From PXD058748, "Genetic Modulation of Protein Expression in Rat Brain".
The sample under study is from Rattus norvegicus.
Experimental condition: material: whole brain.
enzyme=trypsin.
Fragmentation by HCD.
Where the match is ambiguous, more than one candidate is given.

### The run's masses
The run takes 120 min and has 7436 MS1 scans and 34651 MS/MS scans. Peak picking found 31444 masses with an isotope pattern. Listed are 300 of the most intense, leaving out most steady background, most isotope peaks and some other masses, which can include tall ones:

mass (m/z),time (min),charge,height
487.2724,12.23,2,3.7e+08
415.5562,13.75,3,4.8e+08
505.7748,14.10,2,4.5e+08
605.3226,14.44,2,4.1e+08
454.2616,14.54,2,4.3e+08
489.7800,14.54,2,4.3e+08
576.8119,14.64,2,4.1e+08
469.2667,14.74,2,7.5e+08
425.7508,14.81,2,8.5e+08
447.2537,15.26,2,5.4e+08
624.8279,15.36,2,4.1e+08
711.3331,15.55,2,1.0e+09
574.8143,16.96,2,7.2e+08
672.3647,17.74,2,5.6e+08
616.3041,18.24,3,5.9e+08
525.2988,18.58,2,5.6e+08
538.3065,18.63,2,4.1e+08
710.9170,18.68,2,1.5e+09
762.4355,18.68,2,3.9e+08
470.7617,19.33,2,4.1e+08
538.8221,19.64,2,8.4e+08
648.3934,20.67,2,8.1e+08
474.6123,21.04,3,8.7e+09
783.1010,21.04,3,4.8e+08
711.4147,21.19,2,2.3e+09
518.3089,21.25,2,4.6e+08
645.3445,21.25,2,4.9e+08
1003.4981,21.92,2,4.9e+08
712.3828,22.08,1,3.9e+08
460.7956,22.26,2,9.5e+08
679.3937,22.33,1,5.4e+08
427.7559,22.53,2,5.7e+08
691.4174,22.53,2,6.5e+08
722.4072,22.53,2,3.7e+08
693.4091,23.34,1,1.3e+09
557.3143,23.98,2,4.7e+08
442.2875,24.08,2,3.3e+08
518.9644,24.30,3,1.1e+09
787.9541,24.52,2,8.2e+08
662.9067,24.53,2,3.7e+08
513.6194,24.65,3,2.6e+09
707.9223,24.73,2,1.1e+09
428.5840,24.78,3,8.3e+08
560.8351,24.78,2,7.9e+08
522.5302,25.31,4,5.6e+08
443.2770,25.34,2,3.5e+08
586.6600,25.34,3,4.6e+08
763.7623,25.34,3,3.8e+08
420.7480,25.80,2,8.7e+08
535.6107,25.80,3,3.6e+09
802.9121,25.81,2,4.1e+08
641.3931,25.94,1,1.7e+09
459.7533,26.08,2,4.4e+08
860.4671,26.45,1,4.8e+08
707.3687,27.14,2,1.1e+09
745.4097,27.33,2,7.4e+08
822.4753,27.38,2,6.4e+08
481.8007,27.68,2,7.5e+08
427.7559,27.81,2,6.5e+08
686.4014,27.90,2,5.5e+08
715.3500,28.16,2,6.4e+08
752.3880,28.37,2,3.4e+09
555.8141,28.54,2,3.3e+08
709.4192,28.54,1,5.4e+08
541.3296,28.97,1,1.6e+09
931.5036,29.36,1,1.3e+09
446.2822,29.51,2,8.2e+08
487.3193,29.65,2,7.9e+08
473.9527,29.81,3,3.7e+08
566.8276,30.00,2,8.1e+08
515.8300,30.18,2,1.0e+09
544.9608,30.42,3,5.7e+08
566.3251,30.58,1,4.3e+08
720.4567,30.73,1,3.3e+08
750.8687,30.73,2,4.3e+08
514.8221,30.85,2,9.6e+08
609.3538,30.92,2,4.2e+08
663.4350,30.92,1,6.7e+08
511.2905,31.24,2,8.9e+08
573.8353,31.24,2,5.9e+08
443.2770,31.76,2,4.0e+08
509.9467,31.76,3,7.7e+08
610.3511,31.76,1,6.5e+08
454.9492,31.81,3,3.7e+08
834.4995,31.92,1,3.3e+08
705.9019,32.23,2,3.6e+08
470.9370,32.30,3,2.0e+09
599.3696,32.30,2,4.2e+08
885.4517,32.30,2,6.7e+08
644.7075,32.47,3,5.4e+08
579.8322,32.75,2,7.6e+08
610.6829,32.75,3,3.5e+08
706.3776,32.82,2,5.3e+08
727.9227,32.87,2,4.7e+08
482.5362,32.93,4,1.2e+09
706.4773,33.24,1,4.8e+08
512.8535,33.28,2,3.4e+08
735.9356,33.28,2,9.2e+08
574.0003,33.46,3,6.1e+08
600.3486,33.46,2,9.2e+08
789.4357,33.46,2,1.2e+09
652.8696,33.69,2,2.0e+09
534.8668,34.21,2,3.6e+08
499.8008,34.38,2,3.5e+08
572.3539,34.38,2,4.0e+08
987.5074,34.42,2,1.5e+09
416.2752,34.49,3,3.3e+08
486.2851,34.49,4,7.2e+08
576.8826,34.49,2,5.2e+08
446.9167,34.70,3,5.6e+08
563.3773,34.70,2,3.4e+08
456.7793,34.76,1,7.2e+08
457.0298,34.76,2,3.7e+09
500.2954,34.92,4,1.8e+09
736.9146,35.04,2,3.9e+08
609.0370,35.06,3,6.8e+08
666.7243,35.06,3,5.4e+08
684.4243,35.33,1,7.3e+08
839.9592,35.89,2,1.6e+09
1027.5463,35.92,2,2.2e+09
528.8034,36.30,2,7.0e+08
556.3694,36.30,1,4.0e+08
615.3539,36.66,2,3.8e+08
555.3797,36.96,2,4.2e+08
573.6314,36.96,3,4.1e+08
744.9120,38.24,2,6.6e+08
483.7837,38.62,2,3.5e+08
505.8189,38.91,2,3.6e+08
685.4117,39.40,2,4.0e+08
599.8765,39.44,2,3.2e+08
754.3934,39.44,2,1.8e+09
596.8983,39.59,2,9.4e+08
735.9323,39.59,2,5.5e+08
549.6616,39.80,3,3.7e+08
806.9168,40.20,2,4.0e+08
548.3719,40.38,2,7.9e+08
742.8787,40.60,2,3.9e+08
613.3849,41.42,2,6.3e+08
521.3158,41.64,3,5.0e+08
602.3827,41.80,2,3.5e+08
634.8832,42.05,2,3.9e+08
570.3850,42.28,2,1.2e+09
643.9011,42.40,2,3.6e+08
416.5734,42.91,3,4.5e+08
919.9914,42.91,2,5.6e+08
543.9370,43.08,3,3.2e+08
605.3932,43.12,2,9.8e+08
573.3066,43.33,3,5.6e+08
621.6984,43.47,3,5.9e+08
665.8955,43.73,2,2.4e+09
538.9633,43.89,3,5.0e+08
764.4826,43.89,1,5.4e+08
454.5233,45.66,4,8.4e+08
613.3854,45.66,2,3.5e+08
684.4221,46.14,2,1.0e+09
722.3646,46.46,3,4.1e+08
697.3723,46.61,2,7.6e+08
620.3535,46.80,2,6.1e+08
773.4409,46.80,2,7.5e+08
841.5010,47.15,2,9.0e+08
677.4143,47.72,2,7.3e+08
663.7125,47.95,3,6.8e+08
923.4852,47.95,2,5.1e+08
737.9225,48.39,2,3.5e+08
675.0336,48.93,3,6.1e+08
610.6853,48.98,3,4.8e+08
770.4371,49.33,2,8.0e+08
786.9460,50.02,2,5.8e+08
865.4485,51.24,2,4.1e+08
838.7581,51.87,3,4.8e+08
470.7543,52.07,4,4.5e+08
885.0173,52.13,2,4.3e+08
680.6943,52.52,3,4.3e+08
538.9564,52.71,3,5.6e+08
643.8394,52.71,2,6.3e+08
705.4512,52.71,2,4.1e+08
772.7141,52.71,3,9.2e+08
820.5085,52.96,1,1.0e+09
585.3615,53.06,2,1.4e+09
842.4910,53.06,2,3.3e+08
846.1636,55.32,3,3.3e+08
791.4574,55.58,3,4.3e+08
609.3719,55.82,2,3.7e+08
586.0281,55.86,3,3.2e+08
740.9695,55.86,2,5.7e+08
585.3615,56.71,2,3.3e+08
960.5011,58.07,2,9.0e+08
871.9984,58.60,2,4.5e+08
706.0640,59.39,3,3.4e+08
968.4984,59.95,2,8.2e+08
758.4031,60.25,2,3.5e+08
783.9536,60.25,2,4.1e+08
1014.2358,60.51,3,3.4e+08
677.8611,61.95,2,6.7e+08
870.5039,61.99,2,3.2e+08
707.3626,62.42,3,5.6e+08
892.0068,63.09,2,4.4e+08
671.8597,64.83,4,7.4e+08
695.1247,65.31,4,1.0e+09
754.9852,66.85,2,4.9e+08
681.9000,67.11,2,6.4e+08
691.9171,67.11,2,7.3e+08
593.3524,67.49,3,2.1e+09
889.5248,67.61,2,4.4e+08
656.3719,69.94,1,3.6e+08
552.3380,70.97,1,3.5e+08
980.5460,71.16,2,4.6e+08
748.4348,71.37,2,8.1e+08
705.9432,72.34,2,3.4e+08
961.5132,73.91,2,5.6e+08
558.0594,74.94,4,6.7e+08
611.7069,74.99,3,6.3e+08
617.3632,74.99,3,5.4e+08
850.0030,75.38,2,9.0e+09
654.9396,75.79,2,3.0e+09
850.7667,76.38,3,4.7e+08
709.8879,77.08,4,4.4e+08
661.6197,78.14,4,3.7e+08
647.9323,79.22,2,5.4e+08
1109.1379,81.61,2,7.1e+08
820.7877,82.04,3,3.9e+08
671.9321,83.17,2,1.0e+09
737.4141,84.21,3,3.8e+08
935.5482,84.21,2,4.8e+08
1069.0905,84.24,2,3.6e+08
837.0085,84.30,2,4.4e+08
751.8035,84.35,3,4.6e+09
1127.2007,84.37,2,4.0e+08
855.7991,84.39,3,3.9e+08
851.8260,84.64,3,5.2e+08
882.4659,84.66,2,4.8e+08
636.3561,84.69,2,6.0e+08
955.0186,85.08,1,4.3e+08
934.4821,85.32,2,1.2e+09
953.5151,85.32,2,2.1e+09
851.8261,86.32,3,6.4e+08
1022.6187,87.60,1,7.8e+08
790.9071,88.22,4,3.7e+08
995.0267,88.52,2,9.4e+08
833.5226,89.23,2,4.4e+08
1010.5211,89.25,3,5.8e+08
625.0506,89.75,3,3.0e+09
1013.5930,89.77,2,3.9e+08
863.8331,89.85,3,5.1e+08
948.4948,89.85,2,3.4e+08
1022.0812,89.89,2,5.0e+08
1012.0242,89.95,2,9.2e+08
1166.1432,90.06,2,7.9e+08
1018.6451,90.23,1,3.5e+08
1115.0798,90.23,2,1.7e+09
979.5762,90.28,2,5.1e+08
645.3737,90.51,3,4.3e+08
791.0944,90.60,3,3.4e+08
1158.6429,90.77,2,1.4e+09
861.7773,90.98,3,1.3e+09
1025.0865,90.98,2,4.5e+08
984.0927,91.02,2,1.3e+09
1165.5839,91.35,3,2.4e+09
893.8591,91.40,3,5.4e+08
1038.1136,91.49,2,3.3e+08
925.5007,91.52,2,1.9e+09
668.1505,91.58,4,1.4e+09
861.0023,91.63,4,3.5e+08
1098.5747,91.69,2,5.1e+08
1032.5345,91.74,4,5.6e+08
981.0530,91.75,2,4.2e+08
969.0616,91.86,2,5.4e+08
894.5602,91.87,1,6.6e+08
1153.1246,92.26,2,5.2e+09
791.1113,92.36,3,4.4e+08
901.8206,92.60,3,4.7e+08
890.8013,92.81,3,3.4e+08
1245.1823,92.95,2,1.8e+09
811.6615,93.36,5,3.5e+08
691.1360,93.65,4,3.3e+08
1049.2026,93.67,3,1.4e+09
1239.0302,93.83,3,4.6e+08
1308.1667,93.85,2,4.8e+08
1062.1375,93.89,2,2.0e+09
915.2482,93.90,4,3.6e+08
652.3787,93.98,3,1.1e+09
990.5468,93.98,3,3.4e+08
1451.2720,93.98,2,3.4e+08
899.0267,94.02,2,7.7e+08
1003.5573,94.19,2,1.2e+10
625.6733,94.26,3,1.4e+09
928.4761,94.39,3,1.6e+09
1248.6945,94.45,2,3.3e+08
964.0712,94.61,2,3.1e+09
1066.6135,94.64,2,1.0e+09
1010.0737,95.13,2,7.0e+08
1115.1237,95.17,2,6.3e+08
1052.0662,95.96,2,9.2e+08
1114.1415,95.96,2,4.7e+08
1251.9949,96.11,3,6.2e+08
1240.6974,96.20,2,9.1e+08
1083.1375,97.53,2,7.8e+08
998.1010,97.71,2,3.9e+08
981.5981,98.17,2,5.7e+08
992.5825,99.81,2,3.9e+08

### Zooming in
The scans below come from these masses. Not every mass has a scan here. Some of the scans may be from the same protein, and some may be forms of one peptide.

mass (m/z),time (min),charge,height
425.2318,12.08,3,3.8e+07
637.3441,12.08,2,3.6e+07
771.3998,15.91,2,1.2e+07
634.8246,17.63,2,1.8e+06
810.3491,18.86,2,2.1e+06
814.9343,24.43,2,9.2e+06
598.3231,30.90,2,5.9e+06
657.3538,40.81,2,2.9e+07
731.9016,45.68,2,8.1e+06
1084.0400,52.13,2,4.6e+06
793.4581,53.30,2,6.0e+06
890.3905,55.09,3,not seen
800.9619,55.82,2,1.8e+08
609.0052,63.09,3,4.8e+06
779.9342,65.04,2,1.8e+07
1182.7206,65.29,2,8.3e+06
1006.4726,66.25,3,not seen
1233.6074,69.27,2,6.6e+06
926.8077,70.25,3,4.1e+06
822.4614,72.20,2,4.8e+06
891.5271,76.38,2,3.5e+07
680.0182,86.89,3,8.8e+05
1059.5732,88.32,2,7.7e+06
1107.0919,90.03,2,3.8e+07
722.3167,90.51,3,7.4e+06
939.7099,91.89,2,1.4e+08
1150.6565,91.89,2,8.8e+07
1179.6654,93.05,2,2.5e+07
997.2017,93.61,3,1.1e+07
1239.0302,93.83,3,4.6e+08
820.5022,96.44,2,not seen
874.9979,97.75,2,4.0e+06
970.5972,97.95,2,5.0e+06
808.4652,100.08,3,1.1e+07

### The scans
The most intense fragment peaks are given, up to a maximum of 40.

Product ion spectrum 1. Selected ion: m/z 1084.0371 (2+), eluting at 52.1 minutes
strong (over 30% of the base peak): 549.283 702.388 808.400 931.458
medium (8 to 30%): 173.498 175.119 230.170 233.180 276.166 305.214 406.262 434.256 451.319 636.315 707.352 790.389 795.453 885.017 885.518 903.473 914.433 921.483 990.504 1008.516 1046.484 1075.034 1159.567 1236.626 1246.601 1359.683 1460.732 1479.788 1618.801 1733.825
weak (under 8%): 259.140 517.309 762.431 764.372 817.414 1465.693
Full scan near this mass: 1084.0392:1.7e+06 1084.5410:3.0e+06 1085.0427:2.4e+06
Marked peaks:
175.12  y(1)
276.17  y(2)
517.31  y(4)
702.39  y(6)
817.41  y(7)
931.46  y(8)
1046.48  y(9)
1159.57  y(10)
1246.60  y(11)
1359.68  y(12)
1460.73  y(13)
1618.80  y(15)
1733.83  y(16)
434.26  b(1)
549.28  b(2)
636.32  b(3)
707.35  b(4)
808.40  b(5)
921.48  b(6)
1008.52  b(7)
1236.63  b(9)
1465.69  b(11)
259.14  y(2)-NH3
914.43  y(8)-NH3
790.39  b(5)-H2O
903.47  b(6)-H2O
990.50  b(7)-H2O
406.26  a(1)
1075.03  precursor-H2O++
305.21  whole tag
Shortlist:
  [+304.2071]-EDSATISLDNDANQITR, secure

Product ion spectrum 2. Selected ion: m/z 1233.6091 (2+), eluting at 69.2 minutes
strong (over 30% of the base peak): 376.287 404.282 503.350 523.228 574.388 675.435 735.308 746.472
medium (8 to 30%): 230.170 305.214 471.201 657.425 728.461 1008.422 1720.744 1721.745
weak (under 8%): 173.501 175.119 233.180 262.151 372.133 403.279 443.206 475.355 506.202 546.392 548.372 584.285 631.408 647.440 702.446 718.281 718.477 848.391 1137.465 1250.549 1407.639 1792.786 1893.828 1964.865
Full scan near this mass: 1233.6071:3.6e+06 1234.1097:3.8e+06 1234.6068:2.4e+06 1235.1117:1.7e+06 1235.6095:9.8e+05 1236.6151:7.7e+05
Marked peaks:
175.12  y(1)
262.15  y(2)
523.23  y(4)
735.31  y(6)
848.39  y(7)
1008.42  y(8)
1137.47  y(9)
1250.55  y(10)
1720.74  y(15)
404.28  b(1)
503.35  b(2)
574.39  b(3)
675.44  b(4)
746.47  b(5)
506.20  y(4)-NH3
718.28  y(6)-NH3
657.43  b(4)-H2O
728.46  b(5)-H2O
376.29  a(1)
475.36  a(2)
546.39  a(3)
647.44  a(4)
718.48  a(5)
372.13  int. PGC[+57.0215]G
471.20  int. PGC[+57.0215]GV
584.29  int. PGC[+57.0215]GVI
305.21  whole tag
Shortlist:
  [+304.2071]-VVATAPGC[+57.0215]GVIEC[+57.0215]IPDC[+57.0215]TSR, secure

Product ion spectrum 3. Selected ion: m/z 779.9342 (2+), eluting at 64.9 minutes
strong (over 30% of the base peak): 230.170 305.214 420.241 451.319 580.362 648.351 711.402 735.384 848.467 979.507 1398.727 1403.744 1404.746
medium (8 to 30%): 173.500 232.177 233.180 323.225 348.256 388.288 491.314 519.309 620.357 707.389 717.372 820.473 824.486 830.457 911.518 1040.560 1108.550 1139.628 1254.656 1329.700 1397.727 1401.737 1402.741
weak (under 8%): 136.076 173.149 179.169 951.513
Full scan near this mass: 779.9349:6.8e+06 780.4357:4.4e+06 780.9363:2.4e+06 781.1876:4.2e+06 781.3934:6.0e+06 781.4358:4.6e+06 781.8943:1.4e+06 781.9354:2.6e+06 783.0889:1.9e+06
Marked peaks:
451.32  y(1)
580.36  y(2)
711.40  y(3)
824.49  y(4)
911.52  y(5)
1040.56  y(6)
1139.63  y(7)
420.24  b(1)
519.31  b(2)
648.35  b(3)
735.38  b(4)
848.47  b(5)
979.51  b(6)
1108.55  b(7)
717.37  b(4)-H2O
830.46  b(5)-H2O
491.31  a(2)
620.36  a(3)
707.39  a(4)
820.47  a(5)
951.51  a(6)
305.21  whole tag
Shortlist:
  [+304.2071]-DVESLMEK[+304.2071], secure

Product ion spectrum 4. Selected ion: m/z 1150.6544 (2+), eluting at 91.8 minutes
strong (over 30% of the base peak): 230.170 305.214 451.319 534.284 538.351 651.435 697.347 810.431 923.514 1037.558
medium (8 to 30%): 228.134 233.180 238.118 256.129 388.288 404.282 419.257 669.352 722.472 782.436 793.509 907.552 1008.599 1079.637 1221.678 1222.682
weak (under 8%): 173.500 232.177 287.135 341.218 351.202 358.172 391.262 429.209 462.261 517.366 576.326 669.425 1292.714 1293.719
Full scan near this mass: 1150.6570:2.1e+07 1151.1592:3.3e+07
Marked peaks:
451.32  y(1)
538.35  y(2)
651.44  y(3)
722.47  y(4)
793.51  y(5)
907.55  y(6)
1008.60  y(7)
1079.64  y(8)
419.26  b(1)
534.28  b(2)
697.35  b(3)
810.43  b(4)
923.51  b(5)
1037.56  b(6)
1221.68  b(8)
1292.71  b(9)
391.26  a(1)
669.35  a(3)
782.44  a(4)
228.13  int. LN
287.14  int. ATN
341.22  int. LLN
358.17  int. AATN
305.21  whole tag
1222.68  b(8) iso1
1293.72  b(9) iso1
Shortlist:
  [+304.2071]-NDYLLNLAATNAAISK[+304.2071], secure

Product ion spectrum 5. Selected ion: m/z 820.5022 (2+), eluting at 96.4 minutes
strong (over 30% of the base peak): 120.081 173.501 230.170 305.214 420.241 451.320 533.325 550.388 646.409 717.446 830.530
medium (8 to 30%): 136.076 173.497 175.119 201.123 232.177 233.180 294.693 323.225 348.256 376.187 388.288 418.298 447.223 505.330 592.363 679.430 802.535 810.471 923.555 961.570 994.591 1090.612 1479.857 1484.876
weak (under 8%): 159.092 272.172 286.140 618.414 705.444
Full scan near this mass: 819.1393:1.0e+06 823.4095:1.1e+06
Marked peaks:
451.32  y(1)
550.39  y(2)
679.43  y(3)
810.47  y(4)
923.56  y(5)
994.59  y(6)
420.24  b(1)
533.33  b(2)
646.41  b(3)
717.45  b(4)
830.53  b(5)
961.57  b(6)
1090.61  b(7)
505.33  a(2)
618.41  a(3)
802.54  a(5)
305.21  whole tag
Shortlist:
  [+304.2071]-DILALMEVK[+304.2071], secure

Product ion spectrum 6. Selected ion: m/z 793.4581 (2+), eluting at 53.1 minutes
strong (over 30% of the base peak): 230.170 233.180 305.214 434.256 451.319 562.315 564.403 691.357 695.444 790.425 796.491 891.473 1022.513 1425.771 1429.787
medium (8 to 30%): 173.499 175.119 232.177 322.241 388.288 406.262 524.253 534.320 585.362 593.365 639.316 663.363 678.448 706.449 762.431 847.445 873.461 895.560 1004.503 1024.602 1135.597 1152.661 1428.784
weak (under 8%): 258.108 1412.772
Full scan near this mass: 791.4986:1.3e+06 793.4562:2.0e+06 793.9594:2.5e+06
Marked peaks:
451.32  y(1)
564.40  y(2)
695.44  y(3)
796.49  y(4)
895.56  y(5)
1024.60  y(6)
1152.66  y(7)
434.26  b(1)
562.32  b(2)
691.36  b(3)
790.43  b(4)
891.47  b(5)
1022.51  b(6)
1135.60  b(7)
873.46  b(5)-H2O
1004.50  b(6)-H2O
406.26  a(1)
534.32  a(2)
663.36  a(3)
762.43  a(4)
258.11  int. QE
305.21  whole tag
Shortlist:
  [+304.2071]-EQEVTMLK[+304.2071], secure

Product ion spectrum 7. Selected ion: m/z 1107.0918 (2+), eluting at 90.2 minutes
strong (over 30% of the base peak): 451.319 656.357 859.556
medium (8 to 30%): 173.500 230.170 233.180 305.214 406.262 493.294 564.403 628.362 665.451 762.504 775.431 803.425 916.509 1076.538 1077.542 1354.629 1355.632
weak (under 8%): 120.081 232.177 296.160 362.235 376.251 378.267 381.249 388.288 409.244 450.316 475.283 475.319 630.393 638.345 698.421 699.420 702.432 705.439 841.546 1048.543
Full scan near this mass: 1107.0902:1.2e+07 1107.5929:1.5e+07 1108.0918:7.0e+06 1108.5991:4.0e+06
Marked peaks:
451.32  y(1)
564.40  y(2)
665.45  y(3)
762.50  y(4)
859.56  y(5)
406.26  b(1)
493.29  b(2)
656.36  b(3)
803.43  b(4)
916.51  b(5)
1076.54  b(6)
1354.63  b(8)
841.55  y(5)-H2O
475.28  b(2)-H2O
638.35  b(3)-H2O
378.27  a(1)
628.36  a(3)
775.43  a(4)
1048.54  a(6)
296.16  int. PPT
409.24  int. PPTI
120.08  imm(F)
305.21  whole tag
1077.54  b(6) iso1
Shortlist:
  [+304.2071]-TSYFLC[+57.0215]YDPPTIK[+304.2071], secure

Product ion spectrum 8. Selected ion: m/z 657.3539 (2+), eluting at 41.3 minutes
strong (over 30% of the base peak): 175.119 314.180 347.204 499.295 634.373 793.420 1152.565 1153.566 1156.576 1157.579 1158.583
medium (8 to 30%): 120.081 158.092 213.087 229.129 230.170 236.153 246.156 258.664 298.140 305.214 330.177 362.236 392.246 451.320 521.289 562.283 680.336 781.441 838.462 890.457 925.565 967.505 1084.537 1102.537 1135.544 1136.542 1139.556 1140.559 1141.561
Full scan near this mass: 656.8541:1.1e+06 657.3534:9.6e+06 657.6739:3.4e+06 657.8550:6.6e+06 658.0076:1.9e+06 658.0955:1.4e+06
Marked peaks:
175.12  y(1)
246.16  y(2)
347.20  y(3)
680.34  y(6)
793.42  y(7)
392.25  b(1)
521.29  b(2)
634.37  b(3)
781.44  b(4)
838.46  b(5)
967.51  b(6)
158.09  y(1)-NH3
229.13  y(2)-NH3
330.18  y(3)-NH3
120.08  imm(F)
305.21  whole tag
Shortlist:
  [+304.2071]-SELFGETAR, secure

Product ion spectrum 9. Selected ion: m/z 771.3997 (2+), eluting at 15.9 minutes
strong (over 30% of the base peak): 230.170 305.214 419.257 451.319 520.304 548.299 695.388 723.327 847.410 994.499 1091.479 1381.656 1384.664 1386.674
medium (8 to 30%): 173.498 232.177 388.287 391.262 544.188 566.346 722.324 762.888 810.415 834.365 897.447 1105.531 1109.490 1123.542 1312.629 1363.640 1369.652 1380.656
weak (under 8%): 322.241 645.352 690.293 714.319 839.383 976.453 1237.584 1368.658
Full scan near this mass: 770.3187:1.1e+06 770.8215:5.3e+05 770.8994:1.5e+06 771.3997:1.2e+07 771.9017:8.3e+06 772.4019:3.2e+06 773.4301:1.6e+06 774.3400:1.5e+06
Marked peaks:
451.32  y(1)
566.35  y(2)
695.39  y(3)
810.42  y(4)
897.45  y(5)
994.50  y(6)
1123.54  y(7)
419.26  b(1)
548.30  b(2)
645.35  b(3)
847.41  b(5)
976.45  b(6)
1091.48  b(7)
1105.53  y(7)-H2O
391.26  a(1)
520.30  a(2)
762.89  precursor-NH3++
544.19  int. PSDED
305.21  whole tag
Shortlist:
  [+304.2071]-NEPSDEDK[+304.2071], secure

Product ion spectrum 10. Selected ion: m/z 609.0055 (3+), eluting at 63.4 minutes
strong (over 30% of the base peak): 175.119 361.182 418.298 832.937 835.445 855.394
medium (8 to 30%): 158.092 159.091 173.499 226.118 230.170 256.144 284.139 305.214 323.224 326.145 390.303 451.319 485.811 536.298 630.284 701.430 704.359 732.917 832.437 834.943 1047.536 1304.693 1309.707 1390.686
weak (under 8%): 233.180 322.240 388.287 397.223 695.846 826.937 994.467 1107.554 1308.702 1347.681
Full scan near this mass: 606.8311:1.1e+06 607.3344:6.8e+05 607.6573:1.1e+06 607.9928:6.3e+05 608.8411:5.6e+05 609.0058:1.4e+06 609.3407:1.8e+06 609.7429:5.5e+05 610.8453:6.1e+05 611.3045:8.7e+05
Marked peaks:
175.12  y(1)
361.18  y(3)
630.28  y(6)
855.39  y(8)
704.36  y(12)++
418.30  b(1)
701.43  b(3)
485.81  b(5)++
732.92  b(10)++
158.09  y(1)-NH3
994.47  y(9)-NH3
1107.55  y(10)-NH3
1390.69  y(12)-NH3
695.85  y(12)-NH3++
390.30  a(1)
226.12  int. PQ
256.14  int. PW-CO
284.14  int. PW
397.22  int. PWI
159.09  imm(W)
305.21  whole tag
Shortlist:
  [+304.2071]-LPWIRPQPGDGER, secure

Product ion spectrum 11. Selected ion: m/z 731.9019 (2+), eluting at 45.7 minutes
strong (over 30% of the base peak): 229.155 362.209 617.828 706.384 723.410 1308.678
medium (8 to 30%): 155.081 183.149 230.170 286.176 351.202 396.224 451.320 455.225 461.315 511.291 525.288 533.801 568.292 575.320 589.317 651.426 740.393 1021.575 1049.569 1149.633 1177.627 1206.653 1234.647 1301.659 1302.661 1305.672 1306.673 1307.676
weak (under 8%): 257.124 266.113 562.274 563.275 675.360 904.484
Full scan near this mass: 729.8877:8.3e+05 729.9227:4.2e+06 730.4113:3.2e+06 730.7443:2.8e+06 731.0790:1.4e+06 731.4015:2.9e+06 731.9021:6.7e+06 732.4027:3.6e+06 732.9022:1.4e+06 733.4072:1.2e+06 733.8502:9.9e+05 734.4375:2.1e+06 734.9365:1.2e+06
Marked peaks:
229.16  y(2)
286.18  y(3)
740.39  y(7)
461.32  b(1)
723.41  b(3)
1049.57  b(6)
525.29  b(6)++
1177.63  b(7)
589.32  b(7)++
1234.65  b(8)
617.83  b(8)++
396.22  y(4)-H2O
706.38  b(3)-NH3
904.48  b(5)-NH3
1021.58  a(6)
1149.63  a(7)
1206.65  a(8)
155.08  int. GP
257.12  int. QQ
455.23  int. PTQQ
Shortlist:
  [+304.2071]-RFDPTQQGPI, secure

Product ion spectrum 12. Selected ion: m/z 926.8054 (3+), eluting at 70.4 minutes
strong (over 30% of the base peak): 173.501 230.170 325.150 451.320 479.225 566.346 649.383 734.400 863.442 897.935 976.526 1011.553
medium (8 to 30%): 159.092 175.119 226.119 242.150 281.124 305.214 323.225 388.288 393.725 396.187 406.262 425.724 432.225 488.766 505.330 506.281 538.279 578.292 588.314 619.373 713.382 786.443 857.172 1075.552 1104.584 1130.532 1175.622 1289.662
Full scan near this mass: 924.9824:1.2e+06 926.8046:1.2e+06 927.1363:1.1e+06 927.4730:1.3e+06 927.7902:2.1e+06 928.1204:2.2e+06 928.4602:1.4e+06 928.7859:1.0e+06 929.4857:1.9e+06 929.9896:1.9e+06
Marked peaks:
451.32  y(1)
566.35  y(2)
713.38  y(3)
425.72  y(4)++
1075.55  y(6)
538.28  y(6)++
406.26  b(1)
505.33  b(2)
619.37  b(3)
734.40  b(4)
863.44  b(5)
976.53  b(6)
1104.58  b(7)
1175.62  b(8)
1289.66  b(9)
649.38  y(3)-CH4SO
786.44  y(4)-CH4SO
393.73  y(4)-CH4SO++
1011.55  y(6)-CH4SO
506.28  y(6)-CH4SO++
226.12  int. PQ
242.15  int. LQ
159.09  imm(W)
305.21  whole tag
Shortlist:
  [+304.2071]-TVNDELQANIWDPQHM[+15.9949]DK[+304.2071], secure

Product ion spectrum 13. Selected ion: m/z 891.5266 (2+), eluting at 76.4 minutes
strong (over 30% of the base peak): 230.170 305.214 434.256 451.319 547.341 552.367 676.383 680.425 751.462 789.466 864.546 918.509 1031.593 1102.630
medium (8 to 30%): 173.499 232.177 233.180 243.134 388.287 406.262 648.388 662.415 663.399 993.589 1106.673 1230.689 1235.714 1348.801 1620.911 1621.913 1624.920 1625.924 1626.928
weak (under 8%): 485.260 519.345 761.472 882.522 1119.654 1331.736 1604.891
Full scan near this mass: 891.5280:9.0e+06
Marked peaks:
451.32  y(1)
552.37  y(2)
680.43  y(3)
751.46  y(4)
864.55  y(5)
993.59  y(6)
1106.67  y(7)
1235.71  y(8)
1348.80  y(9)
434.26  b(1)
547.34  b(2)
676.38  b(3)
789.47  b(4)
918.51  b(5)
1031.59  b(6)
1102.63  b(7)
1230.69  b(8)
1331.74  b(9)
662.42  y(3)-H2O
663.40  y(3)-NH3
406.26  a(1)
519.35  a(2)
648.39  a(3)
761.47  a(4)
882.52  precursor-H2O++
243.13  int. LE
485.26  int. LELE
305.21  whole tag
Shortlist:
  [+304.2071]-ELELELAQTK[+304.2071], secure

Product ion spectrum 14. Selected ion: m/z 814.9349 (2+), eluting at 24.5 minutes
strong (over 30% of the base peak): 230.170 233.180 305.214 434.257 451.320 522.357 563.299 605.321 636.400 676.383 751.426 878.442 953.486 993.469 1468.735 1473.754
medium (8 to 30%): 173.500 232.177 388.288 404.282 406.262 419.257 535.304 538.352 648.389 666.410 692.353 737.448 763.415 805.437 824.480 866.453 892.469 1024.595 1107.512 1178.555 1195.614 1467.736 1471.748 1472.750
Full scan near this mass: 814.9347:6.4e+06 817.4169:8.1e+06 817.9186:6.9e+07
Marked peaks:
451.32  y(1)
522.36  y(2)
636.40  y(3)
751.43  y(4)
866.45  y(5)
953.49  y(6)
1195.61  y(8)
434.26  b(1)
563.30  b(2)
676.38  b(3)
763.42  b(4)
878.44  b(5)
993.47  b(6)
1107.51  b(7)
1178.56  b(8)
406.26  a(1)
535.30  a(2)
648.39  a(3)
305.21  whole tag
Shortlist:
  [+304.2071]-EEISDDNAK[+304.2071], secure

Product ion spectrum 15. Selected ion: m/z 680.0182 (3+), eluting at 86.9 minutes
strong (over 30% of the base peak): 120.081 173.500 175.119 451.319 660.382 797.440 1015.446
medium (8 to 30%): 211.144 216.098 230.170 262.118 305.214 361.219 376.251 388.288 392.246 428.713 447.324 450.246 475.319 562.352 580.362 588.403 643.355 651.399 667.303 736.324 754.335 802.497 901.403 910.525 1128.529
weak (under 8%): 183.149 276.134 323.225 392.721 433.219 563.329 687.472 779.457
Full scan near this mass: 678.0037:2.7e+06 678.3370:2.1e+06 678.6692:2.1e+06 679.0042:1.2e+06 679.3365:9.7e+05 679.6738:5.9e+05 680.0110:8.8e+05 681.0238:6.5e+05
Marked peaks:
175.12  y(1)
450.25  y(3)
563.33  y(4)
660.38  y(5)
797.44  y(6)
910.53  y(7)
392.25  b(1)
667.30  b(3)
754.34  b(4)
901.40  b(5)
1015.45  b(6)
1128.53  b(7)
433.22  y(3)-NH3
643.36  y(5)-NH3
736.32  b(4)-H2O
183.15  int. PI-CO
211.14  int. PI
262.12  int. FN
276.13  int. FQ
120.08  imm(F)
305.21  whole tag
Shortlist:
  [+304.2071]-SC[+57.0215]DSFNLLHPIFQR, secure

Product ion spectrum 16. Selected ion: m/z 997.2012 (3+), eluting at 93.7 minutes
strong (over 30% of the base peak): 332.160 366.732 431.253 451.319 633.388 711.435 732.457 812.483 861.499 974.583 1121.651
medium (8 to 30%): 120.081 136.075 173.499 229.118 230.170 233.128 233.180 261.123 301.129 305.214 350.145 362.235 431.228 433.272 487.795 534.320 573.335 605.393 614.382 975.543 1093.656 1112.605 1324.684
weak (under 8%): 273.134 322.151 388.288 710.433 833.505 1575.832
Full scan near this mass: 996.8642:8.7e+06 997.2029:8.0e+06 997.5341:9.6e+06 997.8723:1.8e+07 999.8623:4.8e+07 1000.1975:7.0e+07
Marked peaks:
451.32  y(1)
614.38  y(2)
711.44  y(3)
812.48  y(4)
975.54  y(5)
1112.61  y(6)
1324.68  y(8)
362.24  b(1)
433.27  b(2)
534.32  b(3)
633.39  b(4)
732.46  b(5)
861.50  b(6)
974.58  b(7)
1121.65  b(8)
605.39  a(4)
833.51  a(6)
1093.66  a(8)
229.12  int. VE
233.13  int. PY-CO
261.12  int. PY
273.13  int. HY-CO
301.13  int. HY
332.16  int. PYA
350.15  int. PDH
431.23  int. PYAV
120.08  imm(F)
136.08  imm(Y)
305.21  whole tag
Shortlist:
  [+304.2071]-GATVVELFPYAVNPDHYTPYK[+304.2071], secure

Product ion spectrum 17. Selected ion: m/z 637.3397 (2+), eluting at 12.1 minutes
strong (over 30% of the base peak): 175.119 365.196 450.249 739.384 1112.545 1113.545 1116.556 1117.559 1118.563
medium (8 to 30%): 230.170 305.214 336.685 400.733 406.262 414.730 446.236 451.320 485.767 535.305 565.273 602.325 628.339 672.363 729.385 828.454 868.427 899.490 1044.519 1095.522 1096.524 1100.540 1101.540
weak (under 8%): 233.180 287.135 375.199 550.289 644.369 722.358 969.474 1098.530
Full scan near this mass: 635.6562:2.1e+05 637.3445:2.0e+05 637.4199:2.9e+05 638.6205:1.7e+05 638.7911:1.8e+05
Marked peaks:
175.12  y(1)
375.20  y(3)
446.24  y(4)
602.33  y(6)
739.38  y(7)
868.43  y(8)
406.26  b(1)
535.31  b(2)
672.36  b(3)
729.39  b(4)
365.20  b(4)++
828.45  b(5)
414.73  b(5)++
899.49  b(6)
450.25  b(6)++
485.77  b(7)++
550.29  b(8)++
287.14  y(2)-NH3
722.36  y(7)-NH3
644.37  a(3)
628.34  precursor-H2O++
305.21  whole tag
Shortlist:
  [+304.2071]-TEHGVAAER, probable

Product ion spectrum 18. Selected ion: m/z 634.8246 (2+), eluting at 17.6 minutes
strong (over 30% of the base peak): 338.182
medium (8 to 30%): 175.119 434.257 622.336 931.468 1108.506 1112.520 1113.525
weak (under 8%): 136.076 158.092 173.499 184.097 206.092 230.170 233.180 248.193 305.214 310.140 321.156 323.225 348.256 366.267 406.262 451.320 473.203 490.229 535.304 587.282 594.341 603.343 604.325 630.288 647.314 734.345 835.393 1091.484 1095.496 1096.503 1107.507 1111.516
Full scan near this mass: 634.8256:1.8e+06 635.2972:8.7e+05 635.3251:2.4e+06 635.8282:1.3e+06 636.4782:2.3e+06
Marked peaks:
175.12  y(1)
338.18  y(2)
647.31  y(5)
734.35  y(6)
835.39  y(7)
434.26  b(1)
535.30  b(2)
622.34  b(3)
931.47  b(6)
158.09  y(1)-NH3
321.16  y(2)-NH3
630.29  y(5)-NH3
604.33  b(3)-H2O
406.26  a(1)
594.34  a(3)
310.14  int. PPD
473.20  int. PPDY
136.08  imm(Y)
305.21  whole tag
Shortlist:
  [+304.2071]-ETSPPDYR, probable

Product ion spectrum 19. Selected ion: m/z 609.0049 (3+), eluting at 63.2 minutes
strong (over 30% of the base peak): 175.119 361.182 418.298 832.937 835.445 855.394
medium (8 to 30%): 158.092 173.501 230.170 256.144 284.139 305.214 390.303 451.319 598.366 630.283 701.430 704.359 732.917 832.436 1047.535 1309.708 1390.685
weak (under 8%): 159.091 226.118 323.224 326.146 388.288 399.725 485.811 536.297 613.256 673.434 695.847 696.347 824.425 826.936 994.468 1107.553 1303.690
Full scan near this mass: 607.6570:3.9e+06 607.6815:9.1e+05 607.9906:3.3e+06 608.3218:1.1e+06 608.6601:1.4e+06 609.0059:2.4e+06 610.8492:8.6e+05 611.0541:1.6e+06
Same precursor as scan 10 and at about the same time. The peaks in common include scan 10's b(3), b(5)++, b(10)++, y(1), y(3), y(6), y(8) and y(12)++.
Marked peaks:
175.12  y(1)
361.18  y(3)
630.28  y(6)
855.39  y(8)
704.36  y(12)++
418.30  b(1)
701.43  b(3)
485.81  b(5)++
598.37  b(7)++
732.92  b(10)++
158.09  y(1)-NH3
613.26  y(6)-NH3
994.47  y(9)-NH3
1107.55  y(10)-NH3
1390.69  y(12)-NH3
695.85  y(12)-NH3++
390.30  a(1)
673.43  a(3)
226.12  int. PQ
256.14  int. PW-CO
284.14  int. PW
159.09  imm(W)
305.21  whole tag
696.35  y(12)-NH3++ iso1
Shortlist:
  [+304.2071]-LPWIRPQPGDGER, secure

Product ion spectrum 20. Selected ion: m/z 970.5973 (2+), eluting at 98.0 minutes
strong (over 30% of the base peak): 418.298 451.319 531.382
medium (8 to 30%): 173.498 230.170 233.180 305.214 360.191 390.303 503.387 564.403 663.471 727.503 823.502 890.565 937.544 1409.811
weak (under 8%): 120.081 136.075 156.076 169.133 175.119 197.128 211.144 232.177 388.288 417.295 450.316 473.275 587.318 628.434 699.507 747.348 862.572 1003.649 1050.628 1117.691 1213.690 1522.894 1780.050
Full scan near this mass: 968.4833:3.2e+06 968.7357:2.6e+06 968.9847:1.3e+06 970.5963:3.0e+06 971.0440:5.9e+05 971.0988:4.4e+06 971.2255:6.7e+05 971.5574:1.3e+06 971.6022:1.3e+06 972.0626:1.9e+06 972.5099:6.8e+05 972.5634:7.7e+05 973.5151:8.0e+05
Marked peaks:
451.32  y(1)
564.40  y(2)
663.47  y(3)
823.50  y(4)
937.54  y(5)
1050.63  y(6)
1213.69  y(7)
1409.81  y(9)
1522.89  y(10)
418.30  b(1)
531.38  b(2)
628.43  b(3)
727.50  b(4)
890.57  b(5)
1003.65  b(6)
1117.69  b(7)
390.30  a(1)
503.39  a(2)
699.51  a(4)
862.57  a(5)
169.13  int. PV-CO
197.13  int. PV
211.14  int. LP
360.19  int. PVY
473.28  int. LPVY
587.32  int. PVYLN
747.35  int. PVYLNC[+57.0215]
136.08  imm(Y)
305.21  whole tag
Shortlist:
  [+304.2071]-LLPVYLNC[+57.0215]VLK[+304.2071], secure

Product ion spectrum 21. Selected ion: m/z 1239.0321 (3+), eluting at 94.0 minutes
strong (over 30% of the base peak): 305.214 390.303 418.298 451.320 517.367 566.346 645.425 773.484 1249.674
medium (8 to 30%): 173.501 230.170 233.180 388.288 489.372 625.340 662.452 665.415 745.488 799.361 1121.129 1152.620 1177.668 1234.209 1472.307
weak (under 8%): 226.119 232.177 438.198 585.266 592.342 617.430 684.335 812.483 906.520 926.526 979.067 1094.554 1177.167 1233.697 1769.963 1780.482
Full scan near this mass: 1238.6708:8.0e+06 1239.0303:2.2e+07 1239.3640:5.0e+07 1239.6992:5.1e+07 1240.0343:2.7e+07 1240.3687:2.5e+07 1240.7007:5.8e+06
Marked peaks:
451.32  y(1)
566.35  y(2)
665.42  y(3)
812.48  y(4)
926.53  y(5)
1152.62  y(7)
1249.67  y(8)
625.34  y(8)++
418.30  b(1)
517.37  b(2)
645.43  b(3)
773.48  b(4)
1177.17  b(19)++
390.30  a(1)
489.37  a(2)
617.43  a(3)
745.49  a(4)
226.12  int. QP
438.20  int. PPEN
585.27  int. PPENF
684.34  int. PPENFV
305.21  whole tag
1177.67  b(19)++ iso1
Shortlist:
  [+304.2071]-LVQQPQNASTFINRPALGILPPENFVDK[+304.2071], probable

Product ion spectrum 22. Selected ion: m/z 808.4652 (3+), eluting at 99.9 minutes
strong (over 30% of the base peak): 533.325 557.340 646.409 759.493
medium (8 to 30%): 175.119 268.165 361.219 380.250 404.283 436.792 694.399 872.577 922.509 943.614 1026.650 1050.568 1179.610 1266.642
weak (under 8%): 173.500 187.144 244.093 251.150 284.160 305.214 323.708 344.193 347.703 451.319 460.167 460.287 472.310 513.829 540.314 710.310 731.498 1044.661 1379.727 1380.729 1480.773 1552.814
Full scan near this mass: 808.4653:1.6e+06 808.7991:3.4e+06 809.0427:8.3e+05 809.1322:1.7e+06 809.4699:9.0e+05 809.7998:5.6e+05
Marked peaks:
175.12  y(1)
361.22  y(3)
460.29  y(4)
557.34  y(5)
694.40  y(6)
347.70  y(6)++
922.51  y(8)
1050.57  y(9)
1179.61  y(10)
1266.64  y(11)
1379.73  y(12)
1480.77  y(13)
404.28  b(1)
533.33  b(2)
646.41  b(3)
759.49  b(4)
872.58  b(5)
943.61  b(6)
1044.66  b(7)
344.19  y(3)-NH3
540.31  y(5)-NH3
1026.65  b(7)-H2O
731.50  a(4)
244.09  int. QD
251.15  int. LH
284.16  int. PVS
460.17  int. SEQD
305.21  whole tag
1380.73  y(12) iso1
Shortlist:
  [+304.2071]-VELLLATISEQDLHPVSVR, secure

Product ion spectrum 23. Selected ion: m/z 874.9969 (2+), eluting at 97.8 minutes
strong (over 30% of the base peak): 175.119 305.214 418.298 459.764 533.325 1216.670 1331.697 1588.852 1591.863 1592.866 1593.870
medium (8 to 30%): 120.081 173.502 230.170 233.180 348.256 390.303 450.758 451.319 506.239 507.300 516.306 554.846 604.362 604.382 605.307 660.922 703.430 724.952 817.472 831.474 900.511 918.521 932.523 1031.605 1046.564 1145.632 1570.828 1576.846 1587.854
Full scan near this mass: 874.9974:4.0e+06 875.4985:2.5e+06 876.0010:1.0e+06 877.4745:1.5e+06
Marked peaks:
175.12  y(1)
506.24  y(4)
605.31  y(5)
831.47  y(7)
932.52  y(8)
1046.56  y(9)
1145.63  y(10)
1216.67  y(11)
1331.70  y(12)
418.30  b(1)
533.33  b(2)
604.36  b(3)
703.43  b(4)
817.47  b(5)
918.52  b(6)
1031.61  b(7)
900.51  b(6)-H2O
390.30  a(1)
305.21  whole tag
Shortlist:
  [+304.2071]-LDAVNTLLVMAER, secure

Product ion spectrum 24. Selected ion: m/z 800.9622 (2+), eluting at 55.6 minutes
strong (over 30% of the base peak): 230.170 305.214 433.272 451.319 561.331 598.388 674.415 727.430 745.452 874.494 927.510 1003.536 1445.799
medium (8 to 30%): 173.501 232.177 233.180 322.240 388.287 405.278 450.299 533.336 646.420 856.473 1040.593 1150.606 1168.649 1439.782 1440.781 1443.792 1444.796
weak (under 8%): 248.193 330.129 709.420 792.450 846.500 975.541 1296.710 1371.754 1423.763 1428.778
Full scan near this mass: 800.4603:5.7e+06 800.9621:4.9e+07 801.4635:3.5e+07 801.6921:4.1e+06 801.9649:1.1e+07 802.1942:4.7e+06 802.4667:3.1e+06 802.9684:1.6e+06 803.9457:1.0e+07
Marked peaks:
451.32  y(1)
598.39  y(2)
727.43  y(3)
856.47  y(4)
927.51  y(5)
1040.59  y(6)
1168.65  y(7)
433.27  b(1)
561.33  b(2)
674.42  b(3)
745.45  b(4)
874.49  b(5)
1003.54  b(6)
1150.61  b(7)
709.42  y(3)-H2O
405.28  a(1)
533.34  a(2)
646.42  a(3)
846.50  a(5)
975.54  a(6)
792.45  precursor-NH3++
330.13  int. AEE
305.21  whole tag
Shortlist:
  [+304.2071]-QQIAEEFK[+304.2071], secure

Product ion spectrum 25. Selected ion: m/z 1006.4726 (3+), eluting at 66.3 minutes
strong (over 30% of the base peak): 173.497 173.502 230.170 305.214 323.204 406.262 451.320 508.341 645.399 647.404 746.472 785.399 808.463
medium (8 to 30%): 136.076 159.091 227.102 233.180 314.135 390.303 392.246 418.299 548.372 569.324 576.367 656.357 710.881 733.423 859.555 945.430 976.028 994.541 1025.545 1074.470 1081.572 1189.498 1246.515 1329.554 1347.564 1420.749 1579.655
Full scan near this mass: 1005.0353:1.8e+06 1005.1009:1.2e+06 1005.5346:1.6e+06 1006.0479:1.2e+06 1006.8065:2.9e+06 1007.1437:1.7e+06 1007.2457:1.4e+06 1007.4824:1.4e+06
Marked peaks:
451.32  y(1)
508.34  y(2)
645.40  y(3)
323.20  y(3)++
808.46  y(4)
994.54  y(5)
1081.57  y(6)
1420.75  y(9)
710.88  y(9)++
406.26  b(1)
569.32  b(2)
656.36  b(3)
785.40  b(4)
945.43  b(5)
1074.47  b(6)
1189.50  b(7)
1246.52  b(8)
1347.56  b(9)
1329.55  b(9)-H2O
1579.66  b(11)-H2O
227.10  int. PE
314.14  int. SPE
136.08  imm(Y)
159.09  imm(W)
305.21  whole tag
Shortlist:
  [+304.2071]-TYSEC[+57.0215]EDGTYSPEISWYHGK[+304.2071], secure

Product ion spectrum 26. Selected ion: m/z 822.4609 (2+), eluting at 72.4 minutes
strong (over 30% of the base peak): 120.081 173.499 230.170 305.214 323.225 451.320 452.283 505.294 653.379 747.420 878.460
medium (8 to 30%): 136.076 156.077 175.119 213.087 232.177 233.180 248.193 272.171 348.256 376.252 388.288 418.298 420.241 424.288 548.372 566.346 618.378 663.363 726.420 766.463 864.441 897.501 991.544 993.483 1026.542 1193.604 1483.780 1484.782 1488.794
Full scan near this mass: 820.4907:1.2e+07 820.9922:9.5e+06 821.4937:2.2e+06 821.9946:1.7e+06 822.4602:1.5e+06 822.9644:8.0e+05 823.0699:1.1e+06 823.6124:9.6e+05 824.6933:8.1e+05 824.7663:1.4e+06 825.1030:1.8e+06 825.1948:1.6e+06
Marked peaks:
451.32  y(1)
566.35  y(2)
653.38  y(3)
766.46  y(4)
897.50  y(5)
1026.54  y(6)
376.25  b(1)
505.29  b(2)
618.38  b(3)
747.42  b(4)
878.46  b(5)
991.54  b(6)
1193.60  b(8)
348.26  a(1)
305.21  whole tag
Shortlist:
  [+304.2071]-AELEMLSDK[+304.2071], secure

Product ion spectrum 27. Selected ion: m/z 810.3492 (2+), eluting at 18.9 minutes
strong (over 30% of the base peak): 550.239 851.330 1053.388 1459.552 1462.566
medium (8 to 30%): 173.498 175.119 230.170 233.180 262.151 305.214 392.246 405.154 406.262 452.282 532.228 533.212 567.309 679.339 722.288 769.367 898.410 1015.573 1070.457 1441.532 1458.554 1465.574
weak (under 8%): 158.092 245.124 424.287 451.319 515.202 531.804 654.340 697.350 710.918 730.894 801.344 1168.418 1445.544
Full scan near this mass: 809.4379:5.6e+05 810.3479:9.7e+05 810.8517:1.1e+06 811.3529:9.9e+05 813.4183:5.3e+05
Marked peaks:
175.12  y(1)
262.15  y(2)
550.24  y(4)
722.29  y(6)
851.33  y(7)
1053.39  y(9)
1168.42  y(10)
452.28  b(1)
567.31  b(2)
654.34  b(3)
769.37  b(4)
898.41  b(5)
1070.46  b(7)
158.09  y(1)-NH3
245.12  y(2)-NH3
405.15  y(3)-NH3
532.23  y(4)-H2O
533.21  y(4)-NH3
424.29  a(1)
801.34  precursor-H2O++
305.21  whole tag
Shortlist:
  [+304.2071]-FDSDEGDQC[+57.0215]SR, secure

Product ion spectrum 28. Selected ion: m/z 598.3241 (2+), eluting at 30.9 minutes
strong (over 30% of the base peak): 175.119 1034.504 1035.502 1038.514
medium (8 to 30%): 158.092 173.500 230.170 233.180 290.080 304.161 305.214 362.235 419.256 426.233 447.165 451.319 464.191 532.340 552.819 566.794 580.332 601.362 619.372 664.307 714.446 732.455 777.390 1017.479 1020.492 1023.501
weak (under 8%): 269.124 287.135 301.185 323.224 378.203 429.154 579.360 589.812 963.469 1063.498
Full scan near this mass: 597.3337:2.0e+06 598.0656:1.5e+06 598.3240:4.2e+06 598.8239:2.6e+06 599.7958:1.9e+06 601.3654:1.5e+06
Marked peaks:
175.12  y(1)
304.16  y(2)
464.19  y(3)
664.31  y(5)
777.39  y(6)
419.26  b(1)
532.34  b(2)
619.37  b(3)
732.46  b(4)
158.09  y(1)-NH3
287.14  y(2)-NH3
447.17  y(3)-NH3
601.36  b(3)-H2O
714.45  b(4)-H2O
589.81  precursor-NH3++
305.21  whole tag
Shortlist:
  [+304.2071]-NLSLC[+57.0215]ER, secure

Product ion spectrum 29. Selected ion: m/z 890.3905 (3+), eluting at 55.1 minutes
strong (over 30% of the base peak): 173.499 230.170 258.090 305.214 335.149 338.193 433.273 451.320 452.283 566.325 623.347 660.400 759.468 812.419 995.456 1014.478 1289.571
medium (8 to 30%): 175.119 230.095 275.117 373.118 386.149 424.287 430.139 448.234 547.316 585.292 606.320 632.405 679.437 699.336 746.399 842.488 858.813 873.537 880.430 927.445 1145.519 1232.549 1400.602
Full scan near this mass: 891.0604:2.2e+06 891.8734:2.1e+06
Marked peaks:
175.12  y(1)
335.15  y(2)
448.23  y(3)
585.29  y(4)
699.34  y(5)
812.42  y(6)
927.45  y(7)
1014.48  y(8)
1145.52  y(9)
1232.55  y(10)
1289.57  y(11)
452.28  b(1)
566.33  b(2)
623.35  b(3)
880.43  b(5)
995.46  b(6)
1400.60  y(12)-NH3
606.32  b(3)-NH3
424.29  a(1)
230.10  int. PC[+57.0215]-CO
258.09  int. PC[+57.0215]
373.12  int. PC[+57.0215]D
386.15  int. PC[+57.0215]Q
430.14  int. GPC[+57.0215]D
305.21  whole tag
Shortlist:
  [+304.2071]-FNGPC[+57.0215]DPC[+57.0215]QGSMSDLNHIC[+57.0215]R, secure

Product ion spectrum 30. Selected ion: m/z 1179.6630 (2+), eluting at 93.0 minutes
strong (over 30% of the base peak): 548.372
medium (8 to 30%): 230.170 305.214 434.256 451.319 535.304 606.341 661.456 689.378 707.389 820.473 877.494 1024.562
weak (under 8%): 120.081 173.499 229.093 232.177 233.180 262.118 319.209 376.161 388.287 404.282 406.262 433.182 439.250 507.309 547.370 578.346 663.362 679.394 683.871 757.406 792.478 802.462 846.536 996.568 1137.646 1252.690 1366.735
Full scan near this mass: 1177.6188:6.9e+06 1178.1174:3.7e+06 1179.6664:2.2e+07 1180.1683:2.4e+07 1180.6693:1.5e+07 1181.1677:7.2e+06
Marked peaks:
451.32  y(1)
548.37  y(2)
661.46  y(3)
846.54  y(5)
434.26  b(1)
535.30  b(2)
606.34  b(3)
707.39  b(4)
820.47  b(5)
877.49  b(6)
1024.56  b(7)
1137.65  b(8)
689.38  b(4)-H2O
802.46  b(5)-H2O
406.26  a(1)
507.31  a(2)
578.35  a(3)
679.39  a(4)
792.48  a(5)
996.57  a(7)
229.09  int. NN
262.12  int. NF
376.16  int. NNF
433.18  int. NNFG
120.08  imm(F)
305.21  whole tag
Shortlist:
  [+304.2071]-ETATIGFINNFGQIPK[+304.2071], secure

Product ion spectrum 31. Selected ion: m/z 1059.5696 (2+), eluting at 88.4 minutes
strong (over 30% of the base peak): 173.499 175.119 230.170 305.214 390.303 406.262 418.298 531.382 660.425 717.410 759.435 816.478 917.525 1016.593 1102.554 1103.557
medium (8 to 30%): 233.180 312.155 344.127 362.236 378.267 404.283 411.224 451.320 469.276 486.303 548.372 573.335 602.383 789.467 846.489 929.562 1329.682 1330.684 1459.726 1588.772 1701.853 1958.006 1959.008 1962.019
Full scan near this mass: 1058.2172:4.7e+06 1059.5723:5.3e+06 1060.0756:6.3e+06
Marked peaks:
175.12  y(1)
486.30  y(4)
573.34  y(5)
759.44  y(7)
1102.55  y(10)
1329.68  y(13)
418.30  b(1)
531.38  b(2)
660.43  b(3)
789.47  b(4)
846.49  b(5)
917.53  b(6)
1016.59  b(7)
469.28  y(4)-NH3
390.30  a(1)
344.13  int. PMD
305.21  whole tag
1103.56  y(10) iso1
1330.68  y(13) iso1
Shortlist:
  [+304.2071]-LLEEGAVPMDSVSPTLR, secure

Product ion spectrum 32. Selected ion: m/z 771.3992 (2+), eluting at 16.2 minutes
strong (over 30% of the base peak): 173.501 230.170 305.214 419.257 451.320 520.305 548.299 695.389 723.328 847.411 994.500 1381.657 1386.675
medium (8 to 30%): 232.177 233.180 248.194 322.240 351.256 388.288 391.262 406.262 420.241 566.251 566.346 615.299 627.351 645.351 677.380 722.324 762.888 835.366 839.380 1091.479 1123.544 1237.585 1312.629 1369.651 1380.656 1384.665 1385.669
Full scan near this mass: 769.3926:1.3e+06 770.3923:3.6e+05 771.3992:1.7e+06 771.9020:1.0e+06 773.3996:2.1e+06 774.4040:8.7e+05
The same precursor as scan 9 and at about the same time. Shared peaks include scan 9's b(3), b(5), b(7), y(1), y(2), y(3), y(6) and y(7).
Marked peaks:
451.32  y(1)
566.35  y(2)
695.39  y(3)
994.50  y(6)
1123.54  y(7)
419.26  b(1)
548.30  b(2)
645.35  b(3)
847.41  b(5)
1091.48  b(7)
677.38  y(3)-H2O
391.26  a(1)
520.31  a(2)
762.89  precursor-NH3++
305.21  whole tag
Shortlist:
  [+304.2071]-NEPSDEDK[+304.2071], secure

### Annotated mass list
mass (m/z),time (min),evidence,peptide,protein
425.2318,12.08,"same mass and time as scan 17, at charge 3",[+304.2071]-TEHGVAAER,Acot11
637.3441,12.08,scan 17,[+304.2071]-TEHGVAAER,Acot11
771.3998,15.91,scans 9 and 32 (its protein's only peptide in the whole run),[+304.2071]-NEPSDEDK[+304.2071],Hebp2 (rests on one peptide)
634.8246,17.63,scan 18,[+304.2071]-ETSPPDYR,Tbc1d9b
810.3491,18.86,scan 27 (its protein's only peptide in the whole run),[+304.2071]-FDSDEGDQC[+57.0215]SR,Pde5a (rests on one peptide)
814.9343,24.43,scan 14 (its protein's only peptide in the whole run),[+304.2071]-EEISDDNAK[+304.2071],Dvl3 (rests on one peptide)
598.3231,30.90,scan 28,[+304.2071]-NLSLC[+57.0215]ER,Utrn
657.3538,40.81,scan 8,[+304.2071]-SELFGETAR,Agrn
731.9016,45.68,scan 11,[+304.2071]-RFDPTQQGPI,A disintegrin and metallopeptidase domain 23 (Predicted) (A6IPG7)
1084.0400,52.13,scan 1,[+304.2071]-EDSATISLDNDANQITR,Bltp3b
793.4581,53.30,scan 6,[+304.2071]-EQEVTMLK[+304.2071],Myh11
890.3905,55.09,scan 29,[+304.2071]-FNGPC[+57.0215]DPC[+57.0215]QGSMSDLNHIC[+57.0215]R,Agrn
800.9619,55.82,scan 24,[+304.2071]-QQIAEEFK[+304.2071],Anxa5
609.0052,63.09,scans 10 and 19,[+304.2071]-LPWIRPQPGDGER,Acot11
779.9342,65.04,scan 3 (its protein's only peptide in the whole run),[+304.2071]-DVESLMEK[+304.2071],Ccdc91 (rests on one peptide)
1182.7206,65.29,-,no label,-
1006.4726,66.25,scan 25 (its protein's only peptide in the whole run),[+304.2071]-TYSEC[+57.0215]EDGTYSPEISWYHGK[+304.2071],Ptdss1 (rests on one peptide)
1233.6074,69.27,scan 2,[+304.2071]-VVATAPGC[+57.0215]GVIEC[+57.0215]IPDC[+57.0215]TSR,Pi4ka
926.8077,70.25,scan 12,[+304.2071]-TVNDELQANIWDPQHM[+15.9949]DK[+304.2071],Efr3b
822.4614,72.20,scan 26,[+304.2071]-AELEMLSDK[+304.2071],Utrn
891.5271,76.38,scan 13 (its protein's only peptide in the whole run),[+304.2071]-ELELELAQTK[+304.2071],Rabgap1 (rests on one peptide)
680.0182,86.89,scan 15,[+304.2071]-SC[+57.0215]DSFNLLHPIFQR,Bltp3b
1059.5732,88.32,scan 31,[+304.2071]-LLEEGAVPMDSVSPTLR,Wdfy3
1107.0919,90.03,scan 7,[+304.2071]-TSYFLC[+57.0215]YDPPTIK[+304.2071],Pgm2l1
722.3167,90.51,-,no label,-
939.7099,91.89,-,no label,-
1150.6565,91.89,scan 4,[+304.2071]-NDYLLNLAATNAAISK[+304.2071],Srgap3
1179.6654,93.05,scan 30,[+304.2071]-ETATIGFINNFGQIPK[+304.2071],Wdfy3
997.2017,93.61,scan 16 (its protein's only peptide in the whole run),[+304.2071]-GATVVELFPYAVNPDHYTPYK[+304.2071],Pomgnt2 (rests on one peptide)
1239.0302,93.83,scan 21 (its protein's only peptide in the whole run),[+304.2071]-LVQQPQNASTFINRPALGILPPENFVDK[+304.2071],Abat (rests on one peptide)
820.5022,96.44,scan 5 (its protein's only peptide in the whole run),[+304.2071]-DILALMEVK[+304.2071],Thap11 (rests on one peptide)
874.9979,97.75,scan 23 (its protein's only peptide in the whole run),[+304.2071]-LDAVNTLLVMAER,Myof (rests on one peptide)
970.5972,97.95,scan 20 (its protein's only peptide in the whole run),[+304.2071]-LLPVYLNC[+57.0215]VLK[+304.2071],Sec24c (rests on one peptide)
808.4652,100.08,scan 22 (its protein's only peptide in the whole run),[+304.2071]-VELLLATISEQDLHPVSVR,Itga7 (rests on one peptide)

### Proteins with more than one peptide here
- Scans 1 and 15: 2 peptides of Similar to CG31653-PA, isoform CRA_a (Bltp3b, A6IFS5). These scans cover residues 646-659 and 1014-1030 of its 1467 residues.
- Scans 8 and 29: 2 peptides of Agrin (Agrn, P25304). These scans cover residues 208-227 and 1052-1060 of its 1959 residues.
- Scans 10, 17 and 19: 2 peptides of Acyl-coenzyme A thioesterase 11 (Acot11, F1LX28). These scans cover residues 174-182 and 336-348 of its 594 residues.
- Scans 26 and 28: 2 peptides of Utrophin (Utrn, G3V7L1). These scans cover residues 2132-2147 of its 3419 residues.
- Scans 30 and 31: 2 peptides of WD repeat and FYVE domain-containing protein 3 (Wdfy3, A0A8I6A7K7). These scans cover residues 747-763 and 2952-2967 of its 3525 residues.